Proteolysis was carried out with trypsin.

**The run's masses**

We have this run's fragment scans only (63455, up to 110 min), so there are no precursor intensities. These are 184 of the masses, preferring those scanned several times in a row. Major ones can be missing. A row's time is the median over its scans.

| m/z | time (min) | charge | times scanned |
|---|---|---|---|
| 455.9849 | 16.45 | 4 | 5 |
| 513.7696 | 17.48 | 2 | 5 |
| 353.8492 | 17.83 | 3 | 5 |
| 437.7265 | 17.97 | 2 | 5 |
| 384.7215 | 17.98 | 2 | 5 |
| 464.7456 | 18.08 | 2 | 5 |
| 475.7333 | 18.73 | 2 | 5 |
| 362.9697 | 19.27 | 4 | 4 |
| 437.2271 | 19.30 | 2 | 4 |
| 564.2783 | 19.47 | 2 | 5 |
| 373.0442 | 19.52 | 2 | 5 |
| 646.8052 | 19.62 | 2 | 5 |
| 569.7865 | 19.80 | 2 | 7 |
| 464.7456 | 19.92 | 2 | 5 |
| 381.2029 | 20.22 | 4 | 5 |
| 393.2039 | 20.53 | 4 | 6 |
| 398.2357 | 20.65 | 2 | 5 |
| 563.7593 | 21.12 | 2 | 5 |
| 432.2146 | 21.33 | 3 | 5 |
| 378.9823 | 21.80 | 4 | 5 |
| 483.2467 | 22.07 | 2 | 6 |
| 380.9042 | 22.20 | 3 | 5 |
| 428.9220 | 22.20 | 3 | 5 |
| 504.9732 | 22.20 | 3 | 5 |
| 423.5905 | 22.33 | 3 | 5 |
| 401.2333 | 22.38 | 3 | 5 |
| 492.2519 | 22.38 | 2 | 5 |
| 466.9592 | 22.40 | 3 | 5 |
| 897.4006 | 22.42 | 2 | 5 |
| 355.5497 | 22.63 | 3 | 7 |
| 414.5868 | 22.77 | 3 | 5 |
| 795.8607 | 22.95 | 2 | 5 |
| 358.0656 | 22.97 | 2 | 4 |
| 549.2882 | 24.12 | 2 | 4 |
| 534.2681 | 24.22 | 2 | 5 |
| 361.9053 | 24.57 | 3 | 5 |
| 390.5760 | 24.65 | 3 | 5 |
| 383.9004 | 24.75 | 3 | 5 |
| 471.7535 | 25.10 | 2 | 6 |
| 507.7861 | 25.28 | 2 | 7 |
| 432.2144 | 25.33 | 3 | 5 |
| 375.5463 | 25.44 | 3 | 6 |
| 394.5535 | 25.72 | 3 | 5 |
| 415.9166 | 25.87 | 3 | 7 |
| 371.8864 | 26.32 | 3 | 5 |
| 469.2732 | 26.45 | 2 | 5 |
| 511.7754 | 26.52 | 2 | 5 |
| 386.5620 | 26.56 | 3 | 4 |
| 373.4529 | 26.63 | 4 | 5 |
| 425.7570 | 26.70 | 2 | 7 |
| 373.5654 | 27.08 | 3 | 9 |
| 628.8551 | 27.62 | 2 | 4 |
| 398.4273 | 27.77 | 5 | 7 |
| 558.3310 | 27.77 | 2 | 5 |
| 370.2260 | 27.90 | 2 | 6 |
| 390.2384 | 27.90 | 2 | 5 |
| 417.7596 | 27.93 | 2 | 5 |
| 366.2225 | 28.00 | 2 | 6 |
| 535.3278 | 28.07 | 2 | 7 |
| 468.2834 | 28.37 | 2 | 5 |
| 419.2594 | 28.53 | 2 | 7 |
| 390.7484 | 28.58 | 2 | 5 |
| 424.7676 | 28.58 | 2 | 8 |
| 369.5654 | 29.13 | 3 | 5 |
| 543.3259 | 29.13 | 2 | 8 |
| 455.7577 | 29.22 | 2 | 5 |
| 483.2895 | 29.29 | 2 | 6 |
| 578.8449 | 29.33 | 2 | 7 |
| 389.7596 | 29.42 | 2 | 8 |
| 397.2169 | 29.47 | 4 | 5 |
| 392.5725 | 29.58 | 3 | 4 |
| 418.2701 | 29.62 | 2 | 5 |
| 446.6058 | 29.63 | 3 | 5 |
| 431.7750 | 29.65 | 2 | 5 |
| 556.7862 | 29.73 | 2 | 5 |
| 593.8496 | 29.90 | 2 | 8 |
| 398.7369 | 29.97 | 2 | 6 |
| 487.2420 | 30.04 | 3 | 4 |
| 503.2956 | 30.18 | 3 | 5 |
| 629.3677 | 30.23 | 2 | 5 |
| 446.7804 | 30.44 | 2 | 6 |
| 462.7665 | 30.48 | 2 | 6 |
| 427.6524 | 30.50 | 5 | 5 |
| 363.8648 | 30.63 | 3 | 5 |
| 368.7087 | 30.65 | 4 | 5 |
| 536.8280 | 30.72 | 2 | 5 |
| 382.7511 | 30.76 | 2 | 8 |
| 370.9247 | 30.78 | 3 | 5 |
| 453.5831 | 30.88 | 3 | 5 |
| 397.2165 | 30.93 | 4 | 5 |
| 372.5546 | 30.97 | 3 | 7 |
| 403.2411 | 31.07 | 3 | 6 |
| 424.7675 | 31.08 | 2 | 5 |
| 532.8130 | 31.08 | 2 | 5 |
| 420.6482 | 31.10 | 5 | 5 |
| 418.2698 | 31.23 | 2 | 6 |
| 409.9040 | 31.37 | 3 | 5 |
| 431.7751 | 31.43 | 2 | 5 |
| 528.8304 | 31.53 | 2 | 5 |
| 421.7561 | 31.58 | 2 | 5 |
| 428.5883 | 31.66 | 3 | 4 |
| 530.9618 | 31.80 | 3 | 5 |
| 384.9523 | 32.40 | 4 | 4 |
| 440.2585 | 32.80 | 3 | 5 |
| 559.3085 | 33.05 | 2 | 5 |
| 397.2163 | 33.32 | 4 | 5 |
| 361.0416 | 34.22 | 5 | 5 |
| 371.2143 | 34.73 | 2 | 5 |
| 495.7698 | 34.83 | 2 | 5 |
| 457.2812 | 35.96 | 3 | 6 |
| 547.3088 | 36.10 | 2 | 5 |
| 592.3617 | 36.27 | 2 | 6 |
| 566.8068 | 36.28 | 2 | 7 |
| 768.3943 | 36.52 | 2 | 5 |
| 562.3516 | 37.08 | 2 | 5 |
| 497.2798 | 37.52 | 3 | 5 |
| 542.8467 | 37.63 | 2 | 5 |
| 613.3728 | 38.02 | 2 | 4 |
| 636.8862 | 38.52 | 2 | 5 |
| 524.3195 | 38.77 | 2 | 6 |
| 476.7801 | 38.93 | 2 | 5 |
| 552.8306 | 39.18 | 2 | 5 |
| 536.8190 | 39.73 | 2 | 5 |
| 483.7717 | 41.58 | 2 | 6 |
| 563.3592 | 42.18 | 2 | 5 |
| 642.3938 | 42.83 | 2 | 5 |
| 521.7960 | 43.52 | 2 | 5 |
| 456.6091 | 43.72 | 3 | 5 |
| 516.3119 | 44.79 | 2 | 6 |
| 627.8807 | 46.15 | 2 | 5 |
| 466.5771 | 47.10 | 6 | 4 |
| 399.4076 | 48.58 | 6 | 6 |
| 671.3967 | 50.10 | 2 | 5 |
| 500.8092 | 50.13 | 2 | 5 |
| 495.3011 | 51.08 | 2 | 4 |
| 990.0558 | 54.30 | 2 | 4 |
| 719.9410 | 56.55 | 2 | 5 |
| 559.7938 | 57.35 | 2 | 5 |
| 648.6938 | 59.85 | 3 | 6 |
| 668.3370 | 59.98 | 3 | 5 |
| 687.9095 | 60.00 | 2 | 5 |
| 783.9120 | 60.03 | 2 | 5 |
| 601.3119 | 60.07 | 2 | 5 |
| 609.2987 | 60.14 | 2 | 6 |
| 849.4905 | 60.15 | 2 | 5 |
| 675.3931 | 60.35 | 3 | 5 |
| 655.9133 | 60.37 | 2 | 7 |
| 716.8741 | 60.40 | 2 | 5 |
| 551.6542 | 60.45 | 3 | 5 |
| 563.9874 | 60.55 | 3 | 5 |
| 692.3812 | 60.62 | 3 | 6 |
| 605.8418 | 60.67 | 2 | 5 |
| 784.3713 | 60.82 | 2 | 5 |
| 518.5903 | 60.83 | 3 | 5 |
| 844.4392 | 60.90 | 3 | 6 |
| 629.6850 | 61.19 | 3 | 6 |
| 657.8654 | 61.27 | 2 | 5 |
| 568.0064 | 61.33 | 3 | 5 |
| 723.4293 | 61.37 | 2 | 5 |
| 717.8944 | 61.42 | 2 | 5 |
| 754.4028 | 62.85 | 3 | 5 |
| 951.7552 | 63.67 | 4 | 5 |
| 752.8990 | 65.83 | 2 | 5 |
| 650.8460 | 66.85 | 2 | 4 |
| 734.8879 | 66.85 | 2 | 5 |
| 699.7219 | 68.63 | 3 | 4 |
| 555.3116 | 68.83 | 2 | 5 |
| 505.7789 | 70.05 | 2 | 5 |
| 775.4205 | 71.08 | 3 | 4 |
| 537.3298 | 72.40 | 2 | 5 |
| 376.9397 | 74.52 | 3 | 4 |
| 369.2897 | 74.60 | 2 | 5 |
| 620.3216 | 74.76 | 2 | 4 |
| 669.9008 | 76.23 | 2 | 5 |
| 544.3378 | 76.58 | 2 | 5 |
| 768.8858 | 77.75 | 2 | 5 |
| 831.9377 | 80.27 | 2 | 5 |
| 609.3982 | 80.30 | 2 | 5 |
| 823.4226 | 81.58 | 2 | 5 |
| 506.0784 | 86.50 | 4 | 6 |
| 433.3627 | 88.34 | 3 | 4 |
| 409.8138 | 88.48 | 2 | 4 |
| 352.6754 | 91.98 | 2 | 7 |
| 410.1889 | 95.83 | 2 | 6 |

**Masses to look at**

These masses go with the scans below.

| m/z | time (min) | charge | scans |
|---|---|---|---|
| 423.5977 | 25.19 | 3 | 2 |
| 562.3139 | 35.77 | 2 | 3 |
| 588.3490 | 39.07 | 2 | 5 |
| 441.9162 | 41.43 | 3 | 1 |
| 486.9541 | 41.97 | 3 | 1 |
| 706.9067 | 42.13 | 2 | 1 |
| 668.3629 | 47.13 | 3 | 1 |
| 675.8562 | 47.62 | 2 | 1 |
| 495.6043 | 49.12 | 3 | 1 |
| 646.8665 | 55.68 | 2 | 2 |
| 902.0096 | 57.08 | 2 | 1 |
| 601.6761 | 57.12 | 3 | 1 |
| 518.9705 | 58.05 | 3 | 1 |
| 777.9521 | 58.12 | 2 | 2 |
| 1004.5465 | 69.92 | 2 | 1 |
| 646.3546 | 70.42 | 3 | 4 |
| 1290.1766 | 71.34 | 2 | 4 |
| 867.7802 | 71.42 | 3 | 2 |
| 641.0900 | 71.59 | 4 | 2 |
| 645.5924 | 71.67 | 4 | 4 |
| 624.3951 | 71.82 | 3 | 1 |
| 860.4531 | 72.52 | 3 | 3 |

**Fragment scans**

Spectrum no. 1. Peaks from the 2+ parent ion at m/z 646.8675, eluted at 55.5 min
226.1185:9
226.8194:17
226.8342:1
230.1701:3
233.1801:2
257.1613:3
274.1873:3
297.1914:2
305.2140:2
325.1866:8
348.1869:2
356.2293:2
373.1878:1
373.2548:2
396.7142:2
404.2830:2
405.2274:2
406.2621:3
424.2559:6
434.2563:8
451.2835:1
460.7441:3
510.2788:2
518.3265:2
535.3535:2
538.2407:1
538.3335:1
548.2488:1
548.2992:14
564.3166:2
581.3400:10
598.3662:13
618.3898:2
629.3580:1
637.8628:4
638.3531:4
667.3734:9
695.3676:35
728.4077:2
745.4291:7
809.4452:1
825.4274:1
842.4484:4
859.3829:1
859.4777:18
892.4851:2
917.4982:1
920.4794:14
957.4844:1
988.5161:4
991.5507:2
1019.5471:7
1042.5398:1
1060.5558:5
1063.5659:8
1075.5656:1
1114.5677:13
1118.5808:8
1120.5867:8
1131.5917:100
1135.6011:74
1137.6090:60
Proposed peptide: (tmtpro)-ENFPQVVR
Probability: 99%
Labelled peaks:
m/z 274.1873: y2+ +VR
m/z 373.2548: y3+ +V
m/z 598.3662: y5+ +PQ
m/z 745.4291: y6+ +F
m/z 859.4777: y7+ +N
m/z 434.2563: b1+ +(tmtpro)-E
m/z 548.2992: b2+ +N
m/z 695.3676: b3+ +F
m/z 920.4794: b5+ +PQ
m/z 1019.5471: b6+ +V
m/z 257.1613: y2-NH3+
m/z 356.2293: y3-NH3+
m/z 581.3400: y5-NH3+
m/z 728.4077: y6-NH3+
m/z 842.4484: y7-NH3+
m/z 406.2621: a1+
m/z 667.3734: a3+
m/z 892.4851: a5+
m/z 991.5507: a6+
m/z 637.8628: prec-H2O++
m/z 638.3531: prec-NH3++
m/z 325.1866: internal-PQV
m/z 373.1878: internal-FPQ
m/z 424.2559: internal-PQVV
m/z 305.2140: intact tag

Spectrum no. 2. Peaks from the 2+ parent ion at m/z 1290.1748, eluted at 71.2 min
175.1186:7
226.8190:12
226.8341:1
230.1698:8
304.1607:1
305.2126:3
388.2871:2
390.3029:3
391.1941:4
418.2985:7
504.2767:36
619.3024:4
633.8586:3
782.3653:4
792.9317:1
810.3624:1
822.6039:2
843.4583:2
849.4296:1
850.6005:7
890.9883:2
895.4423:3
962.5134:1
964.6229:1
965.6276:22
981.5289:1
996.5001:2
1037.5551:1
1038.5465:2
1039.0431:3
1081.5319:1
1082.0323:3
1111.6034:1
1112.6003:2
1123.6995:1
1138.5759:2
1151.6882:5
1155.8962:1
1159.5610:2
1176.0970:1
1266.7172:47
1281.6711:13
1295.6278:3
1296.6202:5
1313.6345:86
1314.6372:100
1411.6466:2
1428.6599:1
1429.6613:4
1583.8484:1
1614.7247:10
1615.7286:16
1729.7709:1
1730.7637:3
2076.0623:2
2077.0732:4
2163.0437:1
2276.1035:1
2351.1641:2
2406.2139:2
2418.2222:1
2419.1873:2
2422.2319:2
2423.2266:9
Proposed peptide: (tmtpro)-LK(tmtpro)DGEDPGYTLYDLSER
Probability: 99%
Labelled peaks:
m/z 175.1186: y1+ +R
m/z 304.1607: y2+ +E
m/z 391.1941: y3+ +S
m/z 504.2767: y4+ +L
m/z 619.3024: y5+ +D
m/z 782.3653: y6+ +Y
m/z 895.4423: y7+ +L
m/z 996.5001: y8+ +T
m/z 1159.5610: y9+ +Y
m/z 1313.6345: y11+ +PG
m/z 1428.6599: y12+ +D
m/z 1614.7247: y14+ +GE
m/z 1081.5319: y16++ +K(tmtpro)D
m/z 418.2985: b1+ +(tmtpro)-L
m/z 850.6005: b2+ +K(tmtpro)
m/z 965.6276: b3+ +D
m/z 1151.6882: b5+ +GE
m/z 1266.7172: b6+ +D
m/z 1583.8484: b9+ +PGY
m/z 2076.0623: b13+
m/z 1038.5465: b13++
m/z 1295.6278: y11-H2O+
m/z 1296.6202: y11-NH3+
m/z 1411.6466: y12-NH3+
m/z 890.9883: b11-NH3++
m/z 390.3029: a1+
m/z 822.6039: a2+
m/z 1123.6995: a5+
m/z 1281.6711: prec-NH3++
m/z 305.2126: intact tag
m/z 1039.0431: b13++ isotope
m/z 1082.0323: y16++ isotope
m/z 1314.6372: y11+ isotope
m/z 1615.7286: y14+ isotope
m/z 2077.0732: b13+ isotope

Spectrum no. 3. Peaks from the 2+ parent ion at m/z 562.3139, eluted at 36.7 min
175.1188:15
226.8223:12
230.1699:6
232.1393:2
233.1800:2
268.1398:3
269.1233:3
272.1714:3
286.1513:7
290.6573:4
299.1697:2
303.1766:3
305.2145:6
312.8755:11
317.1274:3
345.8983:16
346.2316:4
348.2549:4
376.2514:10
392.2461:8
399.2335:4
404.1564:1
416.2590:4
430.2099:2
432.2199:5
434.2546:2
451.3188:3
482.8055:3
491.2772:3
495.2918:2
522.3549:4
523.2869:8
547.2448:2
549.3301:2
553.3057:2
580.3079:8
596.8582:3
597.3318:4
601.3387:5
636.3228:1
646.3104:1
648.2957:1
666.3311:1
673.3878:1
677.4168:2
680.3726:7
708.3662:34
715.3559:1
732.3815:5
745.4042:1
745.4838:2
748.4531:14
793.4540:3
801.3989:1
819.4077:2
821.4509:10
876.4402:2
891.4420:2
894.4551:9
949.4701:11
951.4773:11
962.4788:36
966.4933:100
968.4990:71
Proposed peptide: (tmtpro)-SMGQIQR
Probability: 95%
Labelled peaks:
m/z 175.1188: y1+ +R
m/z 303.1766: y2+ +Q
m/z 416.2590: y3+ +I
m/z 601.3387: y5+ +GQ
m/z 732.3815: y6+ +M
m/z 392.2461: b1+ +(tmtpro)-S
m/z 523.2869: b2+ +M
m/z 580.3079: b3+ +G
m/z 708.3662: b4+ +Q
m/z 821.4509: b5+ +I
m/z 286.1513: y2-NH3+
m/z 399.2335: y3-NH3+
m/z 715.3559: y6-NH3+
m/z 495.2918: a2+
m/z 680.3726: a4+
m/z 793.4540: a5+
m/z 553.3057: prec-H2O++
m/z 299.1697: internal-GQI
m/z 317.1274: internal-MGQ
m/z 430.2099: internal-MGQI
m/z 305.2145: intact tag

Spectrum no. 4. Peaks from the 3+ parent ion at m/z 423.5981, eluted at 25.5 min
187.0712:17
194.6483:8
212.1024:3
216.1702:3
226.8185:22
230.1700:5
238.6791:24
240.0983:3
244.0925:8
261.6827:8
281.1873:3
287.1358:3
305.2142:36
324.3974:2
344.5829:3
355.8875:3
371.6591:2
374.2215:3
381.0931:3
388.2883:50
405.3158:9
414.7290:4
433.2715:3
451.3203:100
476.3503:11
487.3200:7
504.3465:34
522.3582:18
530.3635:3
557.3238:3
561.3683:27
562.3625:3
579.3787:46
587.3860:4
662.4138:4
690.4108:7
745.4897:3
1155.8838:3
Proposed peptide: K(tmtpro)AGEGAK(tmtpro)
Probability: 65%
Alternative assignments: (tmtpro)-KAGEGAK(tmtpro) (confidence 10%); another sequence or form (confidence 25%)
Labelled peaks (first sequence):
m/z 451.3203: y1+ +K(tmtpro)
m/z 522.3582: y2+ +A
m/z 261.6827: y2++
m/z 579.3787: y3+ +G
m/z 504.3465: b2+ +K(tmtpro)A
m/z 561.3683: b3+ +G
m/z 281.1873: b3++
m/z 690.4108: b4+ +E
m/z 374.2215: b5++ +G
m/z 487.3200: b2-NH3+
m/z 405.3158: a1+
m/z 476.3503: a2+
m/z 662.4138: a4+
m/z 187.0712: internal-GE
m/z 244.0925: internal-GEG
m/z 305.2142: intact tag

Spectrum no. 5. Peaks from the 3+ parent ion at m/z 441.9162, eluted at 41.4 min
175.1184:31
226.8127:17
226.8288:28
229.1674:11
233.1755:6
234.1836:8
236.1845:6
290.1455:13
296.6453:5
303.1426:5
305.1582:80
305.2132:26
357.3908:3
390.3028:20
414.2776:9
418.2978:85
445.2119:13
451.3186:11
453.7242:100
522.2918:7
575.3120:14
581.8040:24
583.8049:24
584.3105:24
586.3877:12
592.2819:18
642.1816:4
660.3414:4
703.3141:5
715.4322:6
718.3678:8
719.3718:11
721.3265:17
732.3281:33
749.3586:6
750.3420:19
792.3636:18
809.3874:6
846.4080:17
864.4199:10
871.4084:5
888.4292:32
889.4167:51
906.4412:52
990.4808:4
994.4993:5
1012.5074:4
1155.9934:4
Proposed peptide: (tmtpro)-IPAEYRDR
Probability: 99%
Labelled peaks:
m/z 175.1184: y1+ +R
m/z 290.1455: y2+ +D
m/z 305.1582: y4++ +YR
m/z 809.3874: y6+ +AE
m/z 906.4412: y7+ +P
m/z 453.7242: y7++
m/z 418.2978: b1+ +(tmtpro)-I
m/z 586.3877: b3+ +PA
m/z 715.4322: b4+ +E
m/z 575.3120: b7++ +YRD
m/z 592.2819: y4-NH3+
m/z 296.6453: y4-NH3++
m/z 721.3265: y5-NH3+
m/z 792.3636: y6-NH3+
m/z 888.4292: y7-H2O+
m/z 889.4167: y7-NH3+
m/z 445.2119: y7-NH3++
m/z 390.3028: a1+
m/z 732.3281: internal-PAEYRD
m/z 305.2132: intact tag

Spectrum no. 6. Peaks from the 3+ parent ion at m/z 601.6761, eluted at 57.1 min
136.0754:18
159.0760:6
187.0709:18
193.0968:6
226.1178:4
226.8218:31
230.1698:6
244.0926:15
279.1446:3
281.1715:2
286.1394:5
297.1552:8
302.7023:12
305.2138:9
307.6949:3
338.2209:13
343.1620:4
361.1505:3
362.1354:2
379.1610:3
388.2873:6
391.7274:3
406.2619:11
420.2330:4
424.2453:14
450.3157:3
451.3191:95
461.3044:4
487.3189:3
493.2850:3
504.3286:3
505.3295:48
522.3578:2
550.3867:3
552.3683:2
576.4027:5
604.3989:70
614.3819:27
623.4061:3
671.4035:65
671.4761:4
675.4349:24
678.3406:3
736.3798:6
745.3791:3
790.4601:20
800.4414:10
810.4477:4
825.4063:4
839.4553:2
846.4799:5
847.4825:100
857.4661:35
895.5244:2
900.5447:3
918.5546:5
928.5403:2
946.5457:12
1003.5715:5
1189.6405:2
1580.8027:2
Proposed peptide: (tmtpro)-TVVADGVGQ(deam)GYK(tmtpro)
Probability: 99%
Labelled peaks:
m/z 451.3191: y1+ +K(tmtpro)
m/z 614.3819: y2+ +Y
m/z 307.6949: y2++
m/z 671.4035: y3+ +G
m/z 800.4414: y4+ +Q(deam)
m/z 857.4661: y5+ +G
m/z 406.2619: b1+ +(tmtpro)-T
m/z 505.3295: b2+ +V
m/z 604.3989: b3+ +V
m/z 675.4349: b4+ +A
m/z 790.4601: b5+ +D
m/z 847.4825: b6+ +G
m/z 946.5457: b7+ +V
m/z 1003.5715: b8+ +G
m/z 1189.6405: b10+ +Q(deam)G
m/z 487.3189: b2-H2O+
m/z 928.5403: b7-H2O+
m/z 576.4027: a3+
m/z 918.5546: a7+
m/z 159.0760: internal-AD-CO
m/z 187.0709: internal-AD
m/z 244.0926: internal-ADG
m/z 286.1394: internal-VAD
m/z 343.1620: internal-VADG
m/z 136.0754: immonium Y
m/z 305.2138: intact tag

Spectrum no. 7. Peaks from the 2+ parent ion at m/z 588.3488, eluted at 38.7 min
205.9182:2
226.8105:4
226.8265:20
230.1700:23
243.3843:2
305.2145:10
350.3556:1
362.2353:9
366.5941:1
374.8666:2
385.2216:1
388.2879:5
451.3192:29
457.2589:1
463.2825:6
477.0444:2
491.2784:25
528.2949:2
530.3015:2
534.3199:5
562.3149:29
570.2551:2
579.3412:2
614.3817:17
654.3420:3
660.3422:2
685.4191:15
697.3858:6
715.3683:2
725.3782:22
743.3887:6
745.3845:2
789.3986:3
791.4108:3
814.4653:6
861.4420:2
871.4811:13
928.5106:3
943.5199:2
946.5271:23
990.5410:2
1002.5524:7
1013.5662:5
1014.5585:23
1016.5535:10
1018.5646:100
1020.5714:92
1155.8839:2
Proposed peptide: no reliable match

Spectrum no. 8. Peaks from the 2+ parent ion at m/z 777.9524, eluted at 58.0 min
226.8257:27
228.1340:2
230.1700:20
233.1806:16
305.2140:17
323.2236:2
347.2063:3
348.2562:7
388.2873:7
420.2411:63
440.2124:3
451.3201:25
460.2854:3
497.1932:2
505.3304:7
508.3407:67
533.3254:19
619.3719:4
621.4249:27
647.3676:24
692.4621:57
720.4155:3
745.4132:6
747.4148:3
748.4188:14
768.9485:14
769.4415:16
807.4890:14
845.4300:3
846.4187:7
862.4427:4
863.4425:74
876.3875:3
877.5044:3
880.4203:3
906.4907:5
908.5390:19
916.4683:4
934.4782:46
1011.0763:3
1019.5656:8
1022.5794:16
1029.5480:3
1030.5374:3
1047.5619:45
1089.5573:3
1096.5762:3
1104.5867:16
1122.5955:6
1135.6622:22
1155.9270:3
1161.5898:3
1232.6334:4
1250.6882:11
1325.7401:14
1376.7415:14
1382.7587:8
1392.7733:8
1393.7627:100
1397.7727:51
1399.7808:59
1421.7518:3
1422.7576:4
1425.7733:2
Proposed peptide: (tmtpro)-DLNTDALGK(tmtpro)
Probability: 99%
Labelled peaks:
m/z 451.3201: y1+ +K(tmtpro)
m/z 508.3407: y2+ +G
m/z 621.4249: y3+ +L
m/z 692.4621: y4+ +A
m/z 807.4890: y5+ +D
m/z 908.5390: y6+ +T
m/z 1022.5794: y7+ +N
m/z 1135.6622: y8+ +L
m/z 420.2411: b1+ +(tmtpro)-D
m/z 533.3254: b2+ +L
m/z 647.3676: b3+ +N
m/z 748.4188: b4+ +T
m/z 863.4425: b5+ +D
m/z 934.4782: b6+ +A
m/z 1047.5619: b7+ +L
m/z 1104.5867: b8+ +G
m/z 845.4300: b5-H2O+
m/z 846.4187: b5-NH3+
m/z 916.4683: b6-H2O+
m/z 1029.5480: b7-H2O+
m/z 1030.5374: b7-NH3+
m/z 505.3304: a2+
m/z 619.3719: a3+
m/z 720.4155: a4+
m/z 906.4907: a6+
m/z 1019.5656: a7+
m/z 768.9485: prec-H2O++
m/z 769.4415: prec-NH3++
m/z 228.1340: internal-LN
m/z 305.2140: intact tag

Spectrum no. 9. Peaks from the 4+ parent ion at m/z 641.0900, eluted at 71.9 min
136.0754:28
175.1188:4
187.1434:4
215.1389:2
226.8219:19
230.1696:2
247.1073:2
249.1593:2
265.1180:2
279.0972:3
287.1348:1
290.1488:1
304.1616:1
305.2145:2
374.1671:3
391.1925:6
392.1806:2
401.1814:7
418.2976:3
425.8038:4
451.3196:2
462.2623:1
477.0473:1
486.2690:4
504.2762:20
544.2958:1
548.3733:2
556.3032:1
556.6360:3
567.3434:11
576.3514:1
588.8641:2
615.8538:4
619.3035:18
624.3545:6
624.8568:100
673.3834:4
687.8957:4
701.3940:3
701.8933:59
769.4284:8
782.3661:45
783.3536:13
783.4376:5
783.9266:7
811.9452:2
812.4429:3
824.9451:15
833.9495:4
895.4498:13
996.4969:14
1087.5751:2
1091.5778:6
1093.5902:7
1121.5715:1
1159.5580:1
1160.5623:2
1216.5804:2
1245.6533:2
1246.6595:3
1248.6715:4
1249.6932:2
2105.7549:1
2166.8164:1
Relative to scan 2, the neutral mass is about 18.00 Da lighter. Recurring here: that scan's y2+, y3+, y4+, y5+, y6+, y7+, y8+ and y9+.
Proposed peptide: (tmtpro)-LK(tmtpro)D(-h2o)GEDPGYTLYDLSER
Probability: 50%
Alternative assignments: (tmtpro)-LK(tmtpro)DGE(-h2o)DPGYTLYDLSER (confidence 20%); (tmtpro)-LK(tmtpro)DGED(-h2o)PGYTLYDLSER (confidence 15%)
Labelled peaks (first sequence):
m/z 175.1188: y1+ +R
m/z 304.1616: y2+ +E
m/z 391.1925: y3+ +S
m/z 504.2762: y4+ +L
m/z 619.3035: y5+ +D
m/z 782.3661: y6+ +Y
m/z 895.4498: y7+ +L
m/z 996.4969: y8+ +T
m/z 1159.5580: y9+ +Y
m/z 1216.5804: y10+ +G
m/z 418.2976: b1+ +(tmtpro)-L
m/z 425.8038: b2++ +K(tmtpro)
m/z 567.3434: b5++ +D(-h2o)GE
m/z 624.8568: b6++ +D
m/z 673.3834: b7++ +P
m/z 701.8933: b8++ +G
m/z 833.9495: b10++ +YT
m/z 287.1348: y2-NH3+
m/z 374.1671: y3-NH3+
m/z 486.2690: y4-H2O+
m/z 615.8538: b6-H2O++
m/z 824.9451: b10-H2O++
m/z 187.1434: internal-TL-CO
m/z 215.1389: internal-TL
m/z 247.1073: internal-YT-H2O
m/z 265.1180: internal-YT
m/z 279.0972: internal-YD
m/z 392.1806: internal-LYD
m/z 136.0754: immonium Y
m/z 305.2145: intact tag

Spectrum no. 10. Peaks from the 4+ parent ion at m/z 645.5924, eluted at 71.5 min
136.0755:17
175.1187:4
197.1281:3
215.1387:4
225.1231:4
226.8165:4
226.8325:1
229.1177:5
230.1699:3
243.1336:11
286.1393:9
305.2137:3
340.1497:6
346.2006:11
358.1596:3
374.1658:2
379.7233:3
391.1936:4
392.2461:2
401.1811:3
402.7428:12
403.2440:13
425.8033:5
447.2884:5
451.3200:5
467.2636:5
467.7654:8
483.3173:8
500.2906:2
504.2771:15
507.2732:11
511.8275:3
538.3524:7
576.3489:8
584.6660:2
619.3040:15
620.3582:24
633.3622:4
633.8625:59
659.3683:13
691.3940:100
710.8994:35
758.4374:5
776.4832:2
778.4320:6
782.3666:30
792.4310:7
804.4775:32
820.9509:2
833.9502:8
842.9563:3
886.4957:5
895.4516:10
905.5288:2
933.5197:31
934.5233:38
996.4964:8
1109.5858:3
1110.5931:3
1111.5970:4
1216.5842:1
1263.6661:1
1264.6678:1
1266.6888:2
Same neutral mass as scan 2, at another charge and at about the same time. Shared peaks include that scan's y1+, y3+, y4+, y5+, y6+, y7+ and y8+.
Proposed peptide: (tmtpro)-LK(tmtpro)DGEDPGYTLYDLSER
Probability: 99%
Labelled peaks:
m/z 175.1187: y1+ +R
m/z 391.1936: y3+ +SE
m/z 504.2771: y4+ +L
m/z 619.3040: y5+ +D
m/z 782.3666: y6+ +Y
m/z 895.4516: y7+ +L
m/z 996.4964: y8+ +T
m/z 1216.5842: y10+ +GY
m/z 425.8033: b2++ +(tmtpro)-LK(tmtpro)
m/z 483.3173: b3++ +D
m/z 511.8275: b4++ +G
m/z 576.3489: b5++ +E
m/z 633.8625: b6++ +D
m/z 710.8994: b8++ +PG
m/z 792.4310: b9++ +Y
m/z 842.9563: b10++ +T
m/z 374.1658: y3-NH3+
m/z 833.9502: b10-H2O++
m/z 136.0755: immonium Y
m/z 305.2137: intact tag

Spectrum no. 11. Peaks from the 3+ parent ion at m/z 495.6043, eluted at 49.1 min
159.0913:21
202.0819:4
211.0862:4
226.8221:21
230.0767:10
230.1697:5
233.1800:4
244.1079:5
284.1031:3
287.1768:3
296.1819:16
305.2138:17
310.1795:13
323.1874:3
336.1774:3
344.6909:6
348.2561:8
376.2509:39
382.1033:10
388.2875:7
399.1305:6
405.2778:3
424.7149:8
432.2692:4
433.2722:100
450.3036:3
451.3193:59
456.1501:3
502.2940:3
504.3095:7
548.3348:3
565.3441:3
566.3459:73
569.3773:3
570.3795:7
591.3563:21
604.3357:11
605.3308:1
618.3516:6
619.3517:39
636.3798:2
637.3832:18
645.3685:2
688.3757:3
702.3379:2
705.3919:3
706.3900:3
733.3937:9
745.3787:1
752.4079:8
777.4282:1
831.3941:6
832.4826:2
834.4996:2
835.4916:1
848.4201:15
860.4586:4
Proposed peptide: (tmtpro)-AGWNDADK(tmtpro)
Probability: 99%
Labelled peaks:
m/z 451.3193: y1+ +K(tmtpro)
m/z 566.3459: y2+ +D
m/z 637.3832: y3+ +A
m/z 752.4079: y4+ +D
m/z 376.2509: b1+ +(tmtpro)-A
m/z 433.2722: b2+ +G
m/z 619.3517: b3+ +W
m/z 733.3937: b4+ +N
m/z 848.4201: b5+ +D
m/z 548.3348: y2-H2O+
m/z 831.3941: b5-NH3+
m/z 348.2561: a1+
m/z 405.2778: a2+
m/z 591.3563: a3+
m/z 202.0819: internal-ND-CO
m/z 230.0767: internal-ND
m/z 244.1079: internal-GW
m/z 159.0913: immonium W
m/z 305.2138: intact tag

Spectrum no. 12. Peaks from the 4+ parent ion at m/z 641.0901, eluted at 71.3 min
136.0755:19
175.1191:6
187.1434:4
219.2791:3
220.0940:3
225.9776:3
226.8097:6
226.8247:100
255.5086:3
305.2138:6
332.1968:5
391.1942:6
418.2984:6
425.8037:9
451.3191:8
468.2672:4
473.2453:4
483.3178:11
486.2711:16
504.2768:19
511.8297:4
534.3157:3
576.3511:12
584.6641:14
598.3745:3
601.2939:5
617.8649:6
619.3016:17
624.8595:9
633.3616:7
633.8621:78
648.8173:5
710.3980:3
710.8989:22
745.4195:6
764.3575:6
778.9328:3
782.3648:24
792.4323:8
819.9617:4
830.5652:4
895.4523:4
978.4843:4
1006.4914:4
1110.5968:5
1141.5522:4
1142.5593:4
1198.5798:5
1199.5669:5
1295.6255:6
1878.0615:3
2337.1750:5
Relative to scan 2, the neutral mass is about 18.00 Da lighter. Recurring here: that scan's b1+, y1+, y3+, y4+, y5+, y6+ and y7+. Shifted by that mass: that scan's y8+ to 978.4843, y9+ to 1141.5522, y11+ to 1295.6255.
Proposed peptide: (tmtpro)-LK(tmtpro)DGEDPGYT(-h2o)LYDLSER
Probability: 90%
Labelled peaks:
m/z 175.1191: y1+ +R
m/z 391.1942: y3+ +SE
m/z 504.2768: y4+ +L
m/z 619.3016: y5+ +D
m/z 782.3648: y6+ +Y
m/z 895.4523: y7+ +L
m/z 978.4843: y8+ +T(-h2o)
m/z 1141.5522: y9+ +Y
m/z 1198.5798: y10+ +G
m/z 1295.6255: y11+ +P
m/z 418.2984: b1+ +(tmtpro)-L
m/z 425.8037: b2++ +K(tmtpro)
m/z 483.3178: b3++ +D
m/z 511.8297: b4++ +G
m/z 576.3511: b5++ +E
m/z 633.8621: b6++ +D
m/z 710.8989: b8++ +PG
m/z 792.4323: b9++ +Y
m/z 486.2711: y4-H2O+
m/z 601.2939: y5-H2O+
m/z 764.3575: y6-H2O+
m/z 624.8595: b6-H2O++
m/z 136.0755: immonium Y
m/z 305.2138: intact tag
m/z 1142.5593: y9+ isotope

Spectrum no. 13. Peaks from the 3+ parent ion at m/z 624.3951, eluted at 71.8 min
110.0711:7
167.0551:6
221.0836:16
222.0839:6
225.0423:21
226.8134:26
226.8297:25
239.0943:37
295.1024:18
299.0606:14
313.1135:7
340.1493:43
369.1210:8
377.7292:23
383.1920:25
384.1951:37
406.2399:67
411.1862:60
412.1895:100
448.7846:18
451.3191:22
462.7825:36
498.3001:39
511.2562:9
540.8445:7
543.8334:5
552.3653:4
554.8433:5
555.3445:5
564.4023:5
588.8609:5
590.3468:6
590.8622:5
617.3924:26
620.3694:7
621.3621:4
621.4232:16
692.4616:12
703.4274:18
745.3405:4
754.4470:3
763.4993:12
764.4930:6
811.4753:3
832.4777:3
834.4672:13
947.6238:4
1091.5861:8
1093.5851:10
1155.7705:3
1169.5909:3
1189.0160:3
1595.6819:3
Proposed peptide: (tmtpro)-AIQHGLAIAAGIK(tmtpro)
Probability: 99%
Labelled peaks:
m/z 451.3191: y1+ +K(tmtpro)
m/z 564.4023: y2+ +I
m/z 621.4232: y3+ +G
m/z 692.4616: y4+ +A
m/z 763.4993: y5+ +A
m/z 947.6238: y7+ +AI
m/z 617.3924: b3+ +(tmtpro)-AIQ
m/z 754.4470: b4+ +H
m/z 377.7292: b4++
m/z 811.4753: b5+ +G
m/z 406.2399: b5++
m/z 462.7825: b6++ +L
m/z 498.3001: b7++ +A
m/z 554.8433: b8++ +I
m/z 110.0711: immonium H
m/z 555.3445: b8++ isotope

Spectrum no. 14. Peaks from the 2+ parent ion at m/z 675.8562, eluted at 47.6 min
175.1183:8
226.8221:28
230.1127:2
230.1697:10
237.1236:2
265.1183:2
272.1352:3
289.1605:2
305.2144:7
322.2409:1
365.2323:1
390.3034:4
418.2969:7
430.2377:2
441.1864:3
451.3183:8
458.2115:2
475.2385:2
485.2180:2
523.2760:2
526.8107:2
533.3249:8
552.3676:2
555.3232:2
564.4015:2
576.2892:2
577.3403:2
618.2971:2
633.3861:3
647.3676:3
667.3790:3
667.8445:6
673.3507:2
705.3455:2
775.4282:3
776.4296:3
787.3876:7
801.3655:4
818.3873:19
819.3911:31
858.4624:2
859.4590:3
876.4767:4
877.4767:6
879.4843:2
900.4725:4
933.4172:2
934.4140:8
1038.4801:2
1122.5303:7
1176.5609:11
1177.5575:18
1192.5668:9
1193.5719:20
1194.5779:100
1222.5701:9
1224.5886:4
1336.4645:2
Proposed peptide: (tmtpro)-IDNQTWNR
Probability: 99%
Labelled peaks:
m/z 175.1183: y1+ +R
m/z 289.1605: y2+ +N
m/z 475.2385: y3+ +W
m/z 576.2892: y4+ +T
m/z 818.3873: y6+ +NQ
m/z 933.4172: y7+ +D
m/z 418.2969: b1+ +(tmtpro)-I
m/z 533.3249: b2+ +D
m/z 647.3676: b3+ +N
m/z 775.4282: b4+ +Q
m/z 876.4767: b5+ +T
m/z 272.1352: y2-NH3+
m/z 458.2115: y3-NH3+
m/z 801.3655: y6-NH3+
m/z 858.4624: b5-H2O+
m/z 859.4590: b5-NH3+
m/z 390.3034: a1+
m/z 305.2144: intact tag

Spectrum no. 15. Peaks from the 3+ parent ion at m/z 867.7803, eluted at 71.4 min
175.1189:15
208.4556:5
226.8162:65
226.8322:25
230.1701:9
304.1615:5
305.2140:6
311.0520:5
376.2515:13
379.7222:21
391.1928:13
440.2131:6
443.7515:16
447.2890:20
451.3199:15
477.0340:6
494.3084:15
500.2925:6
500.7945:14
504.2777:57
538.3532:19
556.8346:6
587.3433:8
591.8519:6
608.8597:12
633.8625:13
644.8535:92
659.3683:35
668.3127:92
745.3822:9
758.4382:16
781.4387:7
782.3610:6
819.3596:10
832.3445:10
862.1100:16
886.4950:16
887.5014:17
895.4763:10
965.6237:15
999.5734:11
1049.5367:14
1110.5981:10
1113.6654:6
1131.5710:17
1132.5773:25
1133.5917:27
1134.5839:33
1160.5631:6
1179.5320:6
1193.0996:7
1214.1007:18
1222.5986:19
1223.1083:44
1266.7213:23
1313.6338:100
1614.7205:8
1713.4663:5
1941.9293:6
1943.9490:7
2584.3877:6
Relative to scan 10, this peptide measures about 21.98 Da heavier. Shared peaks include scan 10's y1+, y3+, y4+ and y6+. Shifted by that mass, divided by the ion's charge: that scan's b3++ to 494.3084, b5++ to 587.3433, b6++ to 644.8535.
Proposed peptide: (tmtpro)-LK(tmtpro)DGEDPGYTLYDLSER, carrying a sodium ion in place of a proton (+21.982 Da) at an undetermined site
Probability: 90%
Labelled peaks:
m/z 175.1189: y1+ +R
m/z 304.1615: y2+ +E
m/z 391.1928: y3+ +S
m/z 504.2777: y4+ +L
m/z 782.3610: y6+ +YD
m/z 1313.6338: y11+
m/z 1614.7205: y14+ +GED
m/z 494.3084: b3++ +(tmtpro)-LK(tmtpro)D(na)
m/z 587.3433: b5++ +GE
m/z 644.8535: b6++ +D
m/z 1049.5367: b13++
m/z 1214.1007: b16++ +LSE
m/z 862.1100: prec-NH3+++
m/z 305.2140: intact tag

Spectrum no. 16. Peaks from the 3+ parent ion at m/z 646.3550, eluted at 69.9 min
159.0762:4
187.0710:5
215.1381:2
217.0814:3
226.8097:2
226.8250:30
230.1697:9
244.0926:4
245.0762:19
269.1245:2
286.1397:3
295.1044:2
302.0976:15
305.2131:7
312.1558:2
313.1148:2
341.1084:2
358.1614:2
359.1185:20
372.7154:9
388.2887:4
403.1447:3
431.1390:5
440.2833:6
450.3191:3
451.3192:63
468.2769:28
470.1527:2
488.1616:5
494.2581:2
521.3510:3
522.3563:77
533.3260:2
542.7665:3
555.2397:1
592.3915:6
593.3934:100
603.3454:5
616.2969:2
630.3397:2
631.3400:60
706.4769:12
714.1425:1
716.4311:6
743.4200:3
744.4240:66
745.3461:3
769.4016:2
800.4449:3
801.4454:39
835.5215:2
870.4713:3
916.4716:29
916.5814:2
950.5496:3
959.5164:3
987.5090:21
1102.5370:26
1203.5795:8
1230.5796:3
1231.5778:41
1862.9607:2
Proposed peptide: (tmtpro)-YYLGN(deam)ADEIAAK(tmtpro)
Probability: 99%
Labelled peaks:
m/z 451.3192: y1+ +K(tmtpro)
m/z 522.3563: y2+ +A
m/z 593.3934: y3+ +A
m/z 706.4769: y4+ +I
m/z 835.5215: y5+ +E
m/z 950.5496: y6+ +D
m/z 468.2769: b1+ +(tmtpro)-Y
m/z 631.3400: b2+ +Y
m/z 744.4240: b3+ +L
m/z 801.4454: b4+ +G
m/z 916.4716: b5+ +N(deam)
m/z 987.5090: b6+ +A
m/z 1102.5370: b7+ +D
m/z 1231.5778: b8+ +E
m/z 440.2833: a1+
m/z 603.3454: a2+
m/z 716.4311: a3+
m/z 959.5164: a6+
m/z 1203.5795: a8+
m/z 159.0762: internal-N(deam)A-CO
m/z 187.0710: internal-N(deam)A
m/z 217.0814: internal-DE-CO
m/z 244.0926: internal-GN(deam)A
m/z 245.0762: internal-DE
m/z 286.1397: internal-LGN(deam)
m/z 302.0976: internal-N(deam)AD
m/z 358.1614: internal-DEI
m/z 359.1185: internal-GN(deam)AD
m/z 431.1390: internal-N(deam)ADE
m/z 305.2131: intact tag

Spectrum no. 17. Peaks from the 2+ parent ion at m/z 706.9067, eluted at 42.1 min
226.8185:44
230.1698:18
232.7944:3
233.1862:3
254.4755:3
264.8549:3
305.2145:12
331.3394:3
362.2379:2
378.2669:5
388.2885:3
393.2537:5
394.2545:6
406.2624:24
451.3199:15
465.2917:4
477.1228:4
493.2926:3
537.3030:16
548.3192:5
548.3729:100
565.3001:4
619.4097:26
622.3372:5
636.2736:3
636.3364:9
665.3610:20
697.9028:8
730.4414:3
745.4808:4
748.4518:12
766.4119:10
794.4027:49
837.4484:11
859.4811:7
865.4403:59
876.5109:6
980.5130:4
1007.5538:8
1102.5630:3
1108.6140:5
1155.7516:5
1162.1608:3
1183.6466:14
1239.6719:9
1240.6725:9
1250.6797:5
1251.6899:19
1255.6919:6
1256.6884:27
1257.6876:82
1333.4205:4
Proposed peptide: (tmtpro)-TMQEAPK(tmtpro)
Probability: 99%
Labelled peaks:
m/z 451.3199: y1+ +K(tmtpro)
m/z 548.3729: y2+ +P
m/z 619.4097: y3+ +A
m/z 748.4518: y4+ +E
m/z 876.5109: y5+ +Q
m/z 1007.5538: y6+ +M
m/z 406.2624: b1+ +(tmtpro)-T
m/z 537.3030: b2+ +M
m/z 665.3610: b3+ +Q
m/z 794.4027: b4+ +E
m/z 865.4403: b5+ +A
m/z 730.4414: y4-H2O+
m/z 859.4811: y5-NH3+
m/z 378.2669: a1+
m/z 766.4119: a4+
m/z 837.4484: a5+
m/z 697.9028: prec-H2O++
m/z 305.2145: intact tag

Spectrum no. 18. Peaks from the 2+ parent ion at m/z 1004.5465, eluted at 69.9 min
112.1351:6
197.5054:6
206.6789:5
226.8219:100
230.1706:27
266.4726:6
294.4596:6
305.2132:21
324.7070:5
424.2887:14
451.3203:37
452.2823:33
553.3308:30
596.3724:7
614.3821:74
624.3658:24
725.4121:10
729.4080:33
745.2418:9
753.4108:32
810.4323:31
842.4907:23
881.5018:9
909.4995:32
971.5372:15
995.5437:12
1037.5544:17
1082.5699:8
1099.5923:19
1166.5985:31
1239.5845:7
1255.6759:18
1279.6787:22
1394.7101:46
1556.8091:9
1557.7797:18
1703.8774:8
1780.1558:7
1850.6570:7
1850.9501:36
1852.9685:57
Proposed peptide: (tmtpro)-FTAEGVQEIDYK(tmtpro)
Probability: 99%
Labelled peaks:
m/z 451.3203: y1+ +K(tmtpro)
m/z 614.3821: y2+ +Y
m/z 729.4080: y3+ +D
m/z 842.4907: y4+ +I
m/z 971.5372: y5+ +E
m/z 1099.5923: y6+ +Q
m/z 1255.6759: y8+ +GV
m/z 1556.8091: y11+ +TAE
m/z 452.2823: b1+ +(tmtpro)-F
m/z 553.3308: b2+ +T
m/z 624.3658: b3+ +A
m/z 753.4108: b4+ +E
m/z 810.4323: b5+ +G
m/z 909.4995: b6+ +V
m/z 1037.5544: b7+ +Q
m/z 1166.5985: b8+ +E
m/z 1279.6787: b9+ +I
m/z 1394.7101: b10+ +D
m/z 1557.7797: b11+ +Y
m/z 1082.5699: y6-NH3+
m/z 424.2887: a1+
m/z 596.3724: a3+
m/z 725.4121: a4+
m/z 881.5018: a6+
m/z 995.5437: prec-H2O++
m/z 305.2132: intact tag

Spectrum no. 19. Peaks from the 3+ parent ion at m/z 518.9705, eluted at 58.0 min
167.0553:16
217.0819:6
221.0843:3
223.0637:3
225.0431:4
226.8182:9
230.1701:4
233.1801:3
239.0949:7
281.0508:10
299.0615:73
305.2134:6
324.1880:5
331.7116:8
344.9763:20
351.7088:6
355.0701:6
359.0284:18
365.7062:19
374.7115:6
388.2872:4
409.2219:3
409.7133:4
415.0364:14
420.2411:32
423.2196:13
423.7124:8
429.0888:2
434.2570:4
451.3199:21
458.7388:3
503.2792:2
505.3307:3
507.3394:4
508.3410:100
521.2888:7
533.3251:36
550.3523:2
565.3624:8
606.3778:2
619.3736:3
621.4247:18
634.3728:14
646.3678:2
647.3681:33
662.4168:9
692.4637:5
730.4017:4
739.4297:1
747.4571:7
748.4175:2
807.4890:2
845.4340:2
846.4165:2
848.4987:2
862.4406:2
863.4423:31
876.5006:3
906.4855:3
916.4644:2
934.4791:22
The same neutral mass as scan 8, at another charge and at about the same time. The peaks in common include scan 8's b4+, b5+, b6+, y1+, y2+, y3+, y4+ and y5+.
Proposed peptide: (tmtpro)-DLNTDALGK(tmtpro)
Probability: 99%
Labelled peaks:
m/z 451.3199: y1+ +K(tmtpro)
m/z 508.3410: y2+ +G
m/z 621.4247: y3+ +L
m/z 692.4637: y4+ +A
m/z 807.4890: y5+ +D
m/z 420.2411: b1+ +(tmtpro)-D
m/z 533.3251: b2+ +L
m/z 647.3681: b3+ +N
m/z 748.4175: b4+ +T
m/z 863.4423: b5+ +D
m/z 934.4791: b6+ +A
m/z 503.2792: y7-NH3++
m/z 730.4017: b4-H2O+
m/z 845.4340: b5-H2O+
m/z 846.4165: b5-NH3+
m/z 916.4644: b6-H2O+
m/z 505.3307: a2+
m/z 619.3736: a3+
m/z 906.4855: a6+
m/z 217.0819: internal-TD
m/z 305.2134: intact tag

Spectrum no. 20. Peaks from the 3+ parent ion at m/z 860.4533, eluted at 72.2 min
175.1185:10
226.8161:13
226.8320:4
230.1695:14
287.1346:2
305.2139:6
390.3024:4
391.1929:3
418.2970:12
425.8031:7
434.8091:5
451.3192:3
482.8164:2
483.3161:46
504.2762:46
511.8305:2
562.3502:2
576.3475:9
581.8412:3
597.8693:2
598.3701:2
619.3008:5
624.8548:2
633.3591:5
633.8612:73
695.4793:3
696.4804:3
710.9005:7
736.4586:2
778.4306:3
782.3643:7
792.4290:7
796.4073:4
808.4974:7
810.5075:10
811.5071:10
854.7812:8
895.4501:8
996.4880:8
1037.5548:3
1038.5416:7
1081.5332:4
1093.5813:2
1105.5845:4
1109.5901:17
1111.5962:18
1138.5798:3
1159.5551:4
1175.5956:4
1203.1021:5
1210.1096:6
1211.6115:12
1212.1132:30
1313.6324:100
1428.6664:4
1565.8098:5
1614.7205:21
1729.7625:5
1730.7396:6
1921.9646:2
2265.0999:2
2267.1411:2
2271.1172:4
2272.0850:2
The same neutral mass as scan 10, at another charge. The peaks in common include scan 10's b9++, y1+, y3+, y4+, y5+, y6+, y7+ and y8+.
Proposed peptide: (tmtpro)-LK(tmtpro)DGEDPGYTLYDLSER
Probability: 99%
Labelled peaks:
m/z 175.1185: y1+ +R
m/z 391.1929: y3+ +SE
m/z 504.2762: y4+ +L
m/z 619.3008: y5+ +D
m/z 782.3643: y6+ +Y
m/z 895.4501: y7+ +L
m/z 996.4880: y8+ +T
m/z 1159.5551: y9+ +Y
m/z 1313.6324: y11+ +PG
m/z 1428.6664: y12+ +D
m/z 1614.7205: y14+ +GE
m/z 1729.7625: y15+ +D
m/z 1081.5332: y16++ +K(tmtpro)
m/z 418.2970: b1+ +(tmtpro)-L
m/z 425.8031: b2++ +K(tmtpro)
m/z 483.3161: b3++ +D
m/z 511.8305: b4++ +G
m/z 576.3475: b5++ +E
m/z 633.8612: b6++ +D
m/z 710.9005: b8++ +PG
m/z 792.4290: b9++ +Y
m/z 1038.5416: b13++
m/z 287.1346: y2-NH3+
m/z 624.8548: b6-H2O++
m/z 390.3024: a1+
m/z 854.7812: prec-NH3+++
m/z 305.2139: intact tag

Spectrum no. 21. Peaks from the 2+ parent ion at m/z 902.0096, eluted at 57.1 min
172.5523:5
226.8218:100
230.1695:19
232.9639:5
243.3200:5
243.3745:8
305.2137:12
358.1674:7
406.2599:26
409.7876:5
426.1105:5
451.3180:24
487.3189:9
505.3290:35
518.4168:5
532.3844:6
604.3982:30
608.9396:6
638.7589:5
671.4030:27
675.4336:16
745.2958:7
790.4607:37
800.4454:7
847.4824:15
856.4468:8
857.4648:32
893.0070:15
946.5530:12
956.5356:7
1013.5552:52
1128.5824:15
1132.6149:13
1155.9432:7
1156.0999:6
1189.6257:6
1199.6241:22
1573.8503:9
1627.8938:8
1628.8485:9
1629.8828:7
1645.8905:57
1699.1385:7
The same neutral mass as scan 6, in a different charge state and at about the same time. Shared peaks include that scan's b5+, b6+, b7+, b10+, y1+, y3+, y4+ and y5+.
Proposed peptide: (tmtpro)-TVVADGVGQ(deam)GYK(tmtpro)
Probability: 99%
Labelled peaks:
m/z 451.3180: y1+ +K(tmtpro)
m/z 671.4030: y3+ +GY
m/z 800.4454: y4+ +Q(deam)
m/z 857.4648: y5+ +G
m/z 956.5356: y6+ +V
m/z 1013.5552: y7+ +G
m/z 1128.5824: y8+ +D
m/z 1199.6241: y9+ +A
m/z 406.2599: b1+ +(tmtpro)-T
m/z 505.3290: b2+ +V
m/z 604.3982: b3+ +V
m/z 675.4336: b4+ +A
m/z 790.4607: b5+ +D
m/z 847.4824: b6+ +G
m/z 946.5530: b7+ +V
m/z 1132.6149: b9+ +GQ(deam)
m/z 1189.6257: b10+ +G
m/z 487.3189: b2-H2O+
m/z 893.0070: prec-H2O++
m/z 305.2137: intact tag

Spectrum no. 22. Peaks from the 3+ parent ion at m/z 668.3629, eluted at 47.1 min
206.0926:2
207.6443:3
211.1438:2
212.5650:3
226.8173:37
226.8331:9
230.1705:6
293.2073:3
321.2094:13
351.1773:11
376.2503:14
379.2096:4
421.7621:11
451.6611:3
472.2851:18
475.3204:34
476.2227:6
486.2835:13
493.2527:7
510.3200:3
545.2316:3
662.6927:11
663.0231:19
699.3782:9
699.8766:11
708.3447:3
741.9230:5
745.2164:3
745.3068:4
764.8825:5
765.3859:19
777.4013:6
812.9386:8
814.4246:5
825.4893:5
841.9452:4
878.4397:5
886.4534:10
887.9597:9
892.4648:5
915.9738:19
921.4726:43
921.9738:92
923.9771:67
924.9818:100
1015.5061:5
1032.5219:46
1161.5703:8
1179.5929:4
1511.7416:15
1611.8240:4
Proposed peptide: (tmtpro)-AVPNREPGTGNINGFR
Probability: 99%
Labelled peaks:
m/z 379.2096: y3+ +GFR
m/z 493.2527: y4+ +N
m/z 777.4013: y7+ +GNI
m/z 878.4397: y8+ +T
m/z 1032.5219: y10+ +PG
m/z 1161.5703: y11+ +E
m/z 764.8825: y14++ +PNR
m/z 814.4246: y15++ +V
m/z 376.2503: b1+ +(tmtpro)-A
m/z 475.3204: b2+ +V
m/z 421.7621: b5++ +PNR
m/z 486.2835: b6++ +E
m/z 699.3782: b11++
m/z 812.9386: b13++ +IN
m/z 476.2227: y4-NH3+
m/z 1015.5061: y10-NH3+
m/z 1511.7416: y14-NH3+
m/z 825.4893: b5-NH3+
m/z 662.6927: prec-NH3+++
m/z 663.0231: prec-NH3+++ isotope
m/z 699.8766: b11++ isotope

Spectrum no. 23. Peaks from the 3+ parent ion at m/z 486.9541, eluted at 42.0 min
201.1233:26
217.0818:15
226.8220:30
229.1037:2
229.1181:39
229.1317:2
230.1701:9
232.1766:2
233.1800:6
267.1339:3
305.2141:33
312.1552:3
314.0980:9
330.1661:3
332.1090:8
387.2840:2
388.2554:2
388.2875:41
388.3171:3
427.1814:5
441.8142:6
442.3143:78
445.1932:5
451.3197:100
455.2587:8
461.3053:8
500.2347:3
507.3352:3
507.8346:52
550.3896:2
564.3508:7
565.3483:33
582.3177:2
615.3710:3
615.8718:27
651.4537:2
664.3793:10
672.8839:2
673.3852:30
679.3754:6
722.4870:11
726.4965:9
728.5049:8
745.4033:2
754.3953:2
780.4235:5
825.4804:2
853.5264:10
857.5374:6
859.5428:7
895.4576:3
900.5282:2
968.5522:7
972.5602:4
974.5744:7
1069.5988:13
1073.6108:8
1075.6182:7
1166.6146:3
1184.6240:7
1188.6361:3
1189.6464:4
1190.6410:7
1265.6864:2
Proposed peptide: LDTDMK(tmtpro)K(tmtpro)
Probability: 99%
Labelled peaks:
m/z 451.3197: y1+ +K(tmtpro)
m/z 442.3143: y2++ +K(tmtpro)
m/z 507.8346: y3++ +M
m/z 565.3483: y4++ +D
m/z 615.8718: y5++ +T
m/z 673.3852: y6++ +D
m/z 229.1181: b2+ +LD
m/z 330.1661: b3+ +T
m/z 445.1932: b4+ +D
m/z 664.3793: y6-H2O++
m/z 312.1552: b3-H2O+
m/z 427.1814: b4-H2O+
m/z 201.1233: a2+
m/z 217.0818: internal-DT
m/z 314.0980: internal-DTD-H2O
m/z 332.1090: internal-DTD
m/z 564.3508: internal-MK(tmtpro)
m/z 679.3754: internal-DMK(tmtpro)
m/z 780.4235: internal-TDMK(tmtpro)
m/z 305.2141: intact tag

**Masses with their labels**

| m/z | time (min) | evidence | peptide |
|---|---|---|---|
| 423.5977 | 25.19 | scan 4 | K(tmtpro)AGEGAK(tmtpro) (uncertain) |
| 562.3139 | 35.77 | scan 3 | (tmtpro)-SMGQIQR |
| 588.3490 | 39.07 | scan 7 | unassigned |
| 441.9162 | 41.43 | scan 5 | (tmtpro)-IPAEYRDR |
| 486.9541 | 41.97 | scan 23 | LDTDMK(tmtpro)K(tmtpro) |
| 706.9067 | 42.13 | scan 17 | (tmtpro)-TMQEAPK(tmtpro) |
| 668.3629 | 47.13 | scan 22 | (tmtpro)-AVPNREPGTGNINGFR |
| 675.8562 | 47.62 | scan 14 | (tmtpro)-IDNQTWNR |
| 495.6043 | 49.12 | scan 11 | (tmtpro)-AGWNDADK(tmtpro) |
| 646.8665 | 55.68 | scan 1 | (tmtpro)-ENFPQVVR |
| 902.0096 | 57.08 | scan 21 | (tmtpro)-TVVADGVGQ(deam)GYK(tmtpro) |
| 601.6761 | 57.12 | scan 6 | (tmtpro)-TVVADGVGQ(deam)GYK(tmtpro) |
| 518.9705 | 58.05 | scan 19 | (tmtpro)-DLNTDALGK(tmtpro) |
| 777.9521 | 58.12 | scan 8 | (tmtpro)-DLNTDALGK(tmtpro) |
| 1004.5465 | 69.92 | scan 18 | (tmtpro)-FTAEGVQEIDYK(tmtpro) |
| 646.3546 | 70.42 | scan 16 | (tmtpro)-YYLGN(deam)ADEIAAK(tmtpro) |
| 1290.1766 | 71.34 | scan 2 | (tmtpro)-LK(tmtpro)DGEDPGYTLYDLSER |
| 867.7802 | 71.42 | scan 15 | (tmtpro)-LK(tmtpro)DGEDPGYTLYDLSER and a sodium ion in place of a proton (+21.982 Da), position not fixed by the fragments |
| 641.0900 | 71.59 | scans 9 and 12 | (tmtpro)-LK(tmtpro)DGEDPGYT(-h2o)LYDLSER |
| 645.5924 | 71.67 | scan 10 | (tmtpro)-LK(tmtpro)DGEDPGYTLYDLSER |
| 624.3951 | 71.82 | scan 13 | (tmtpro)-AIQHGLAIAAGIK(tmtpro) |
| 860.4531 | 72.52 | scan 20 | (tmtpro)-LK(tmtpro)DGEDPGYTLYDLSER |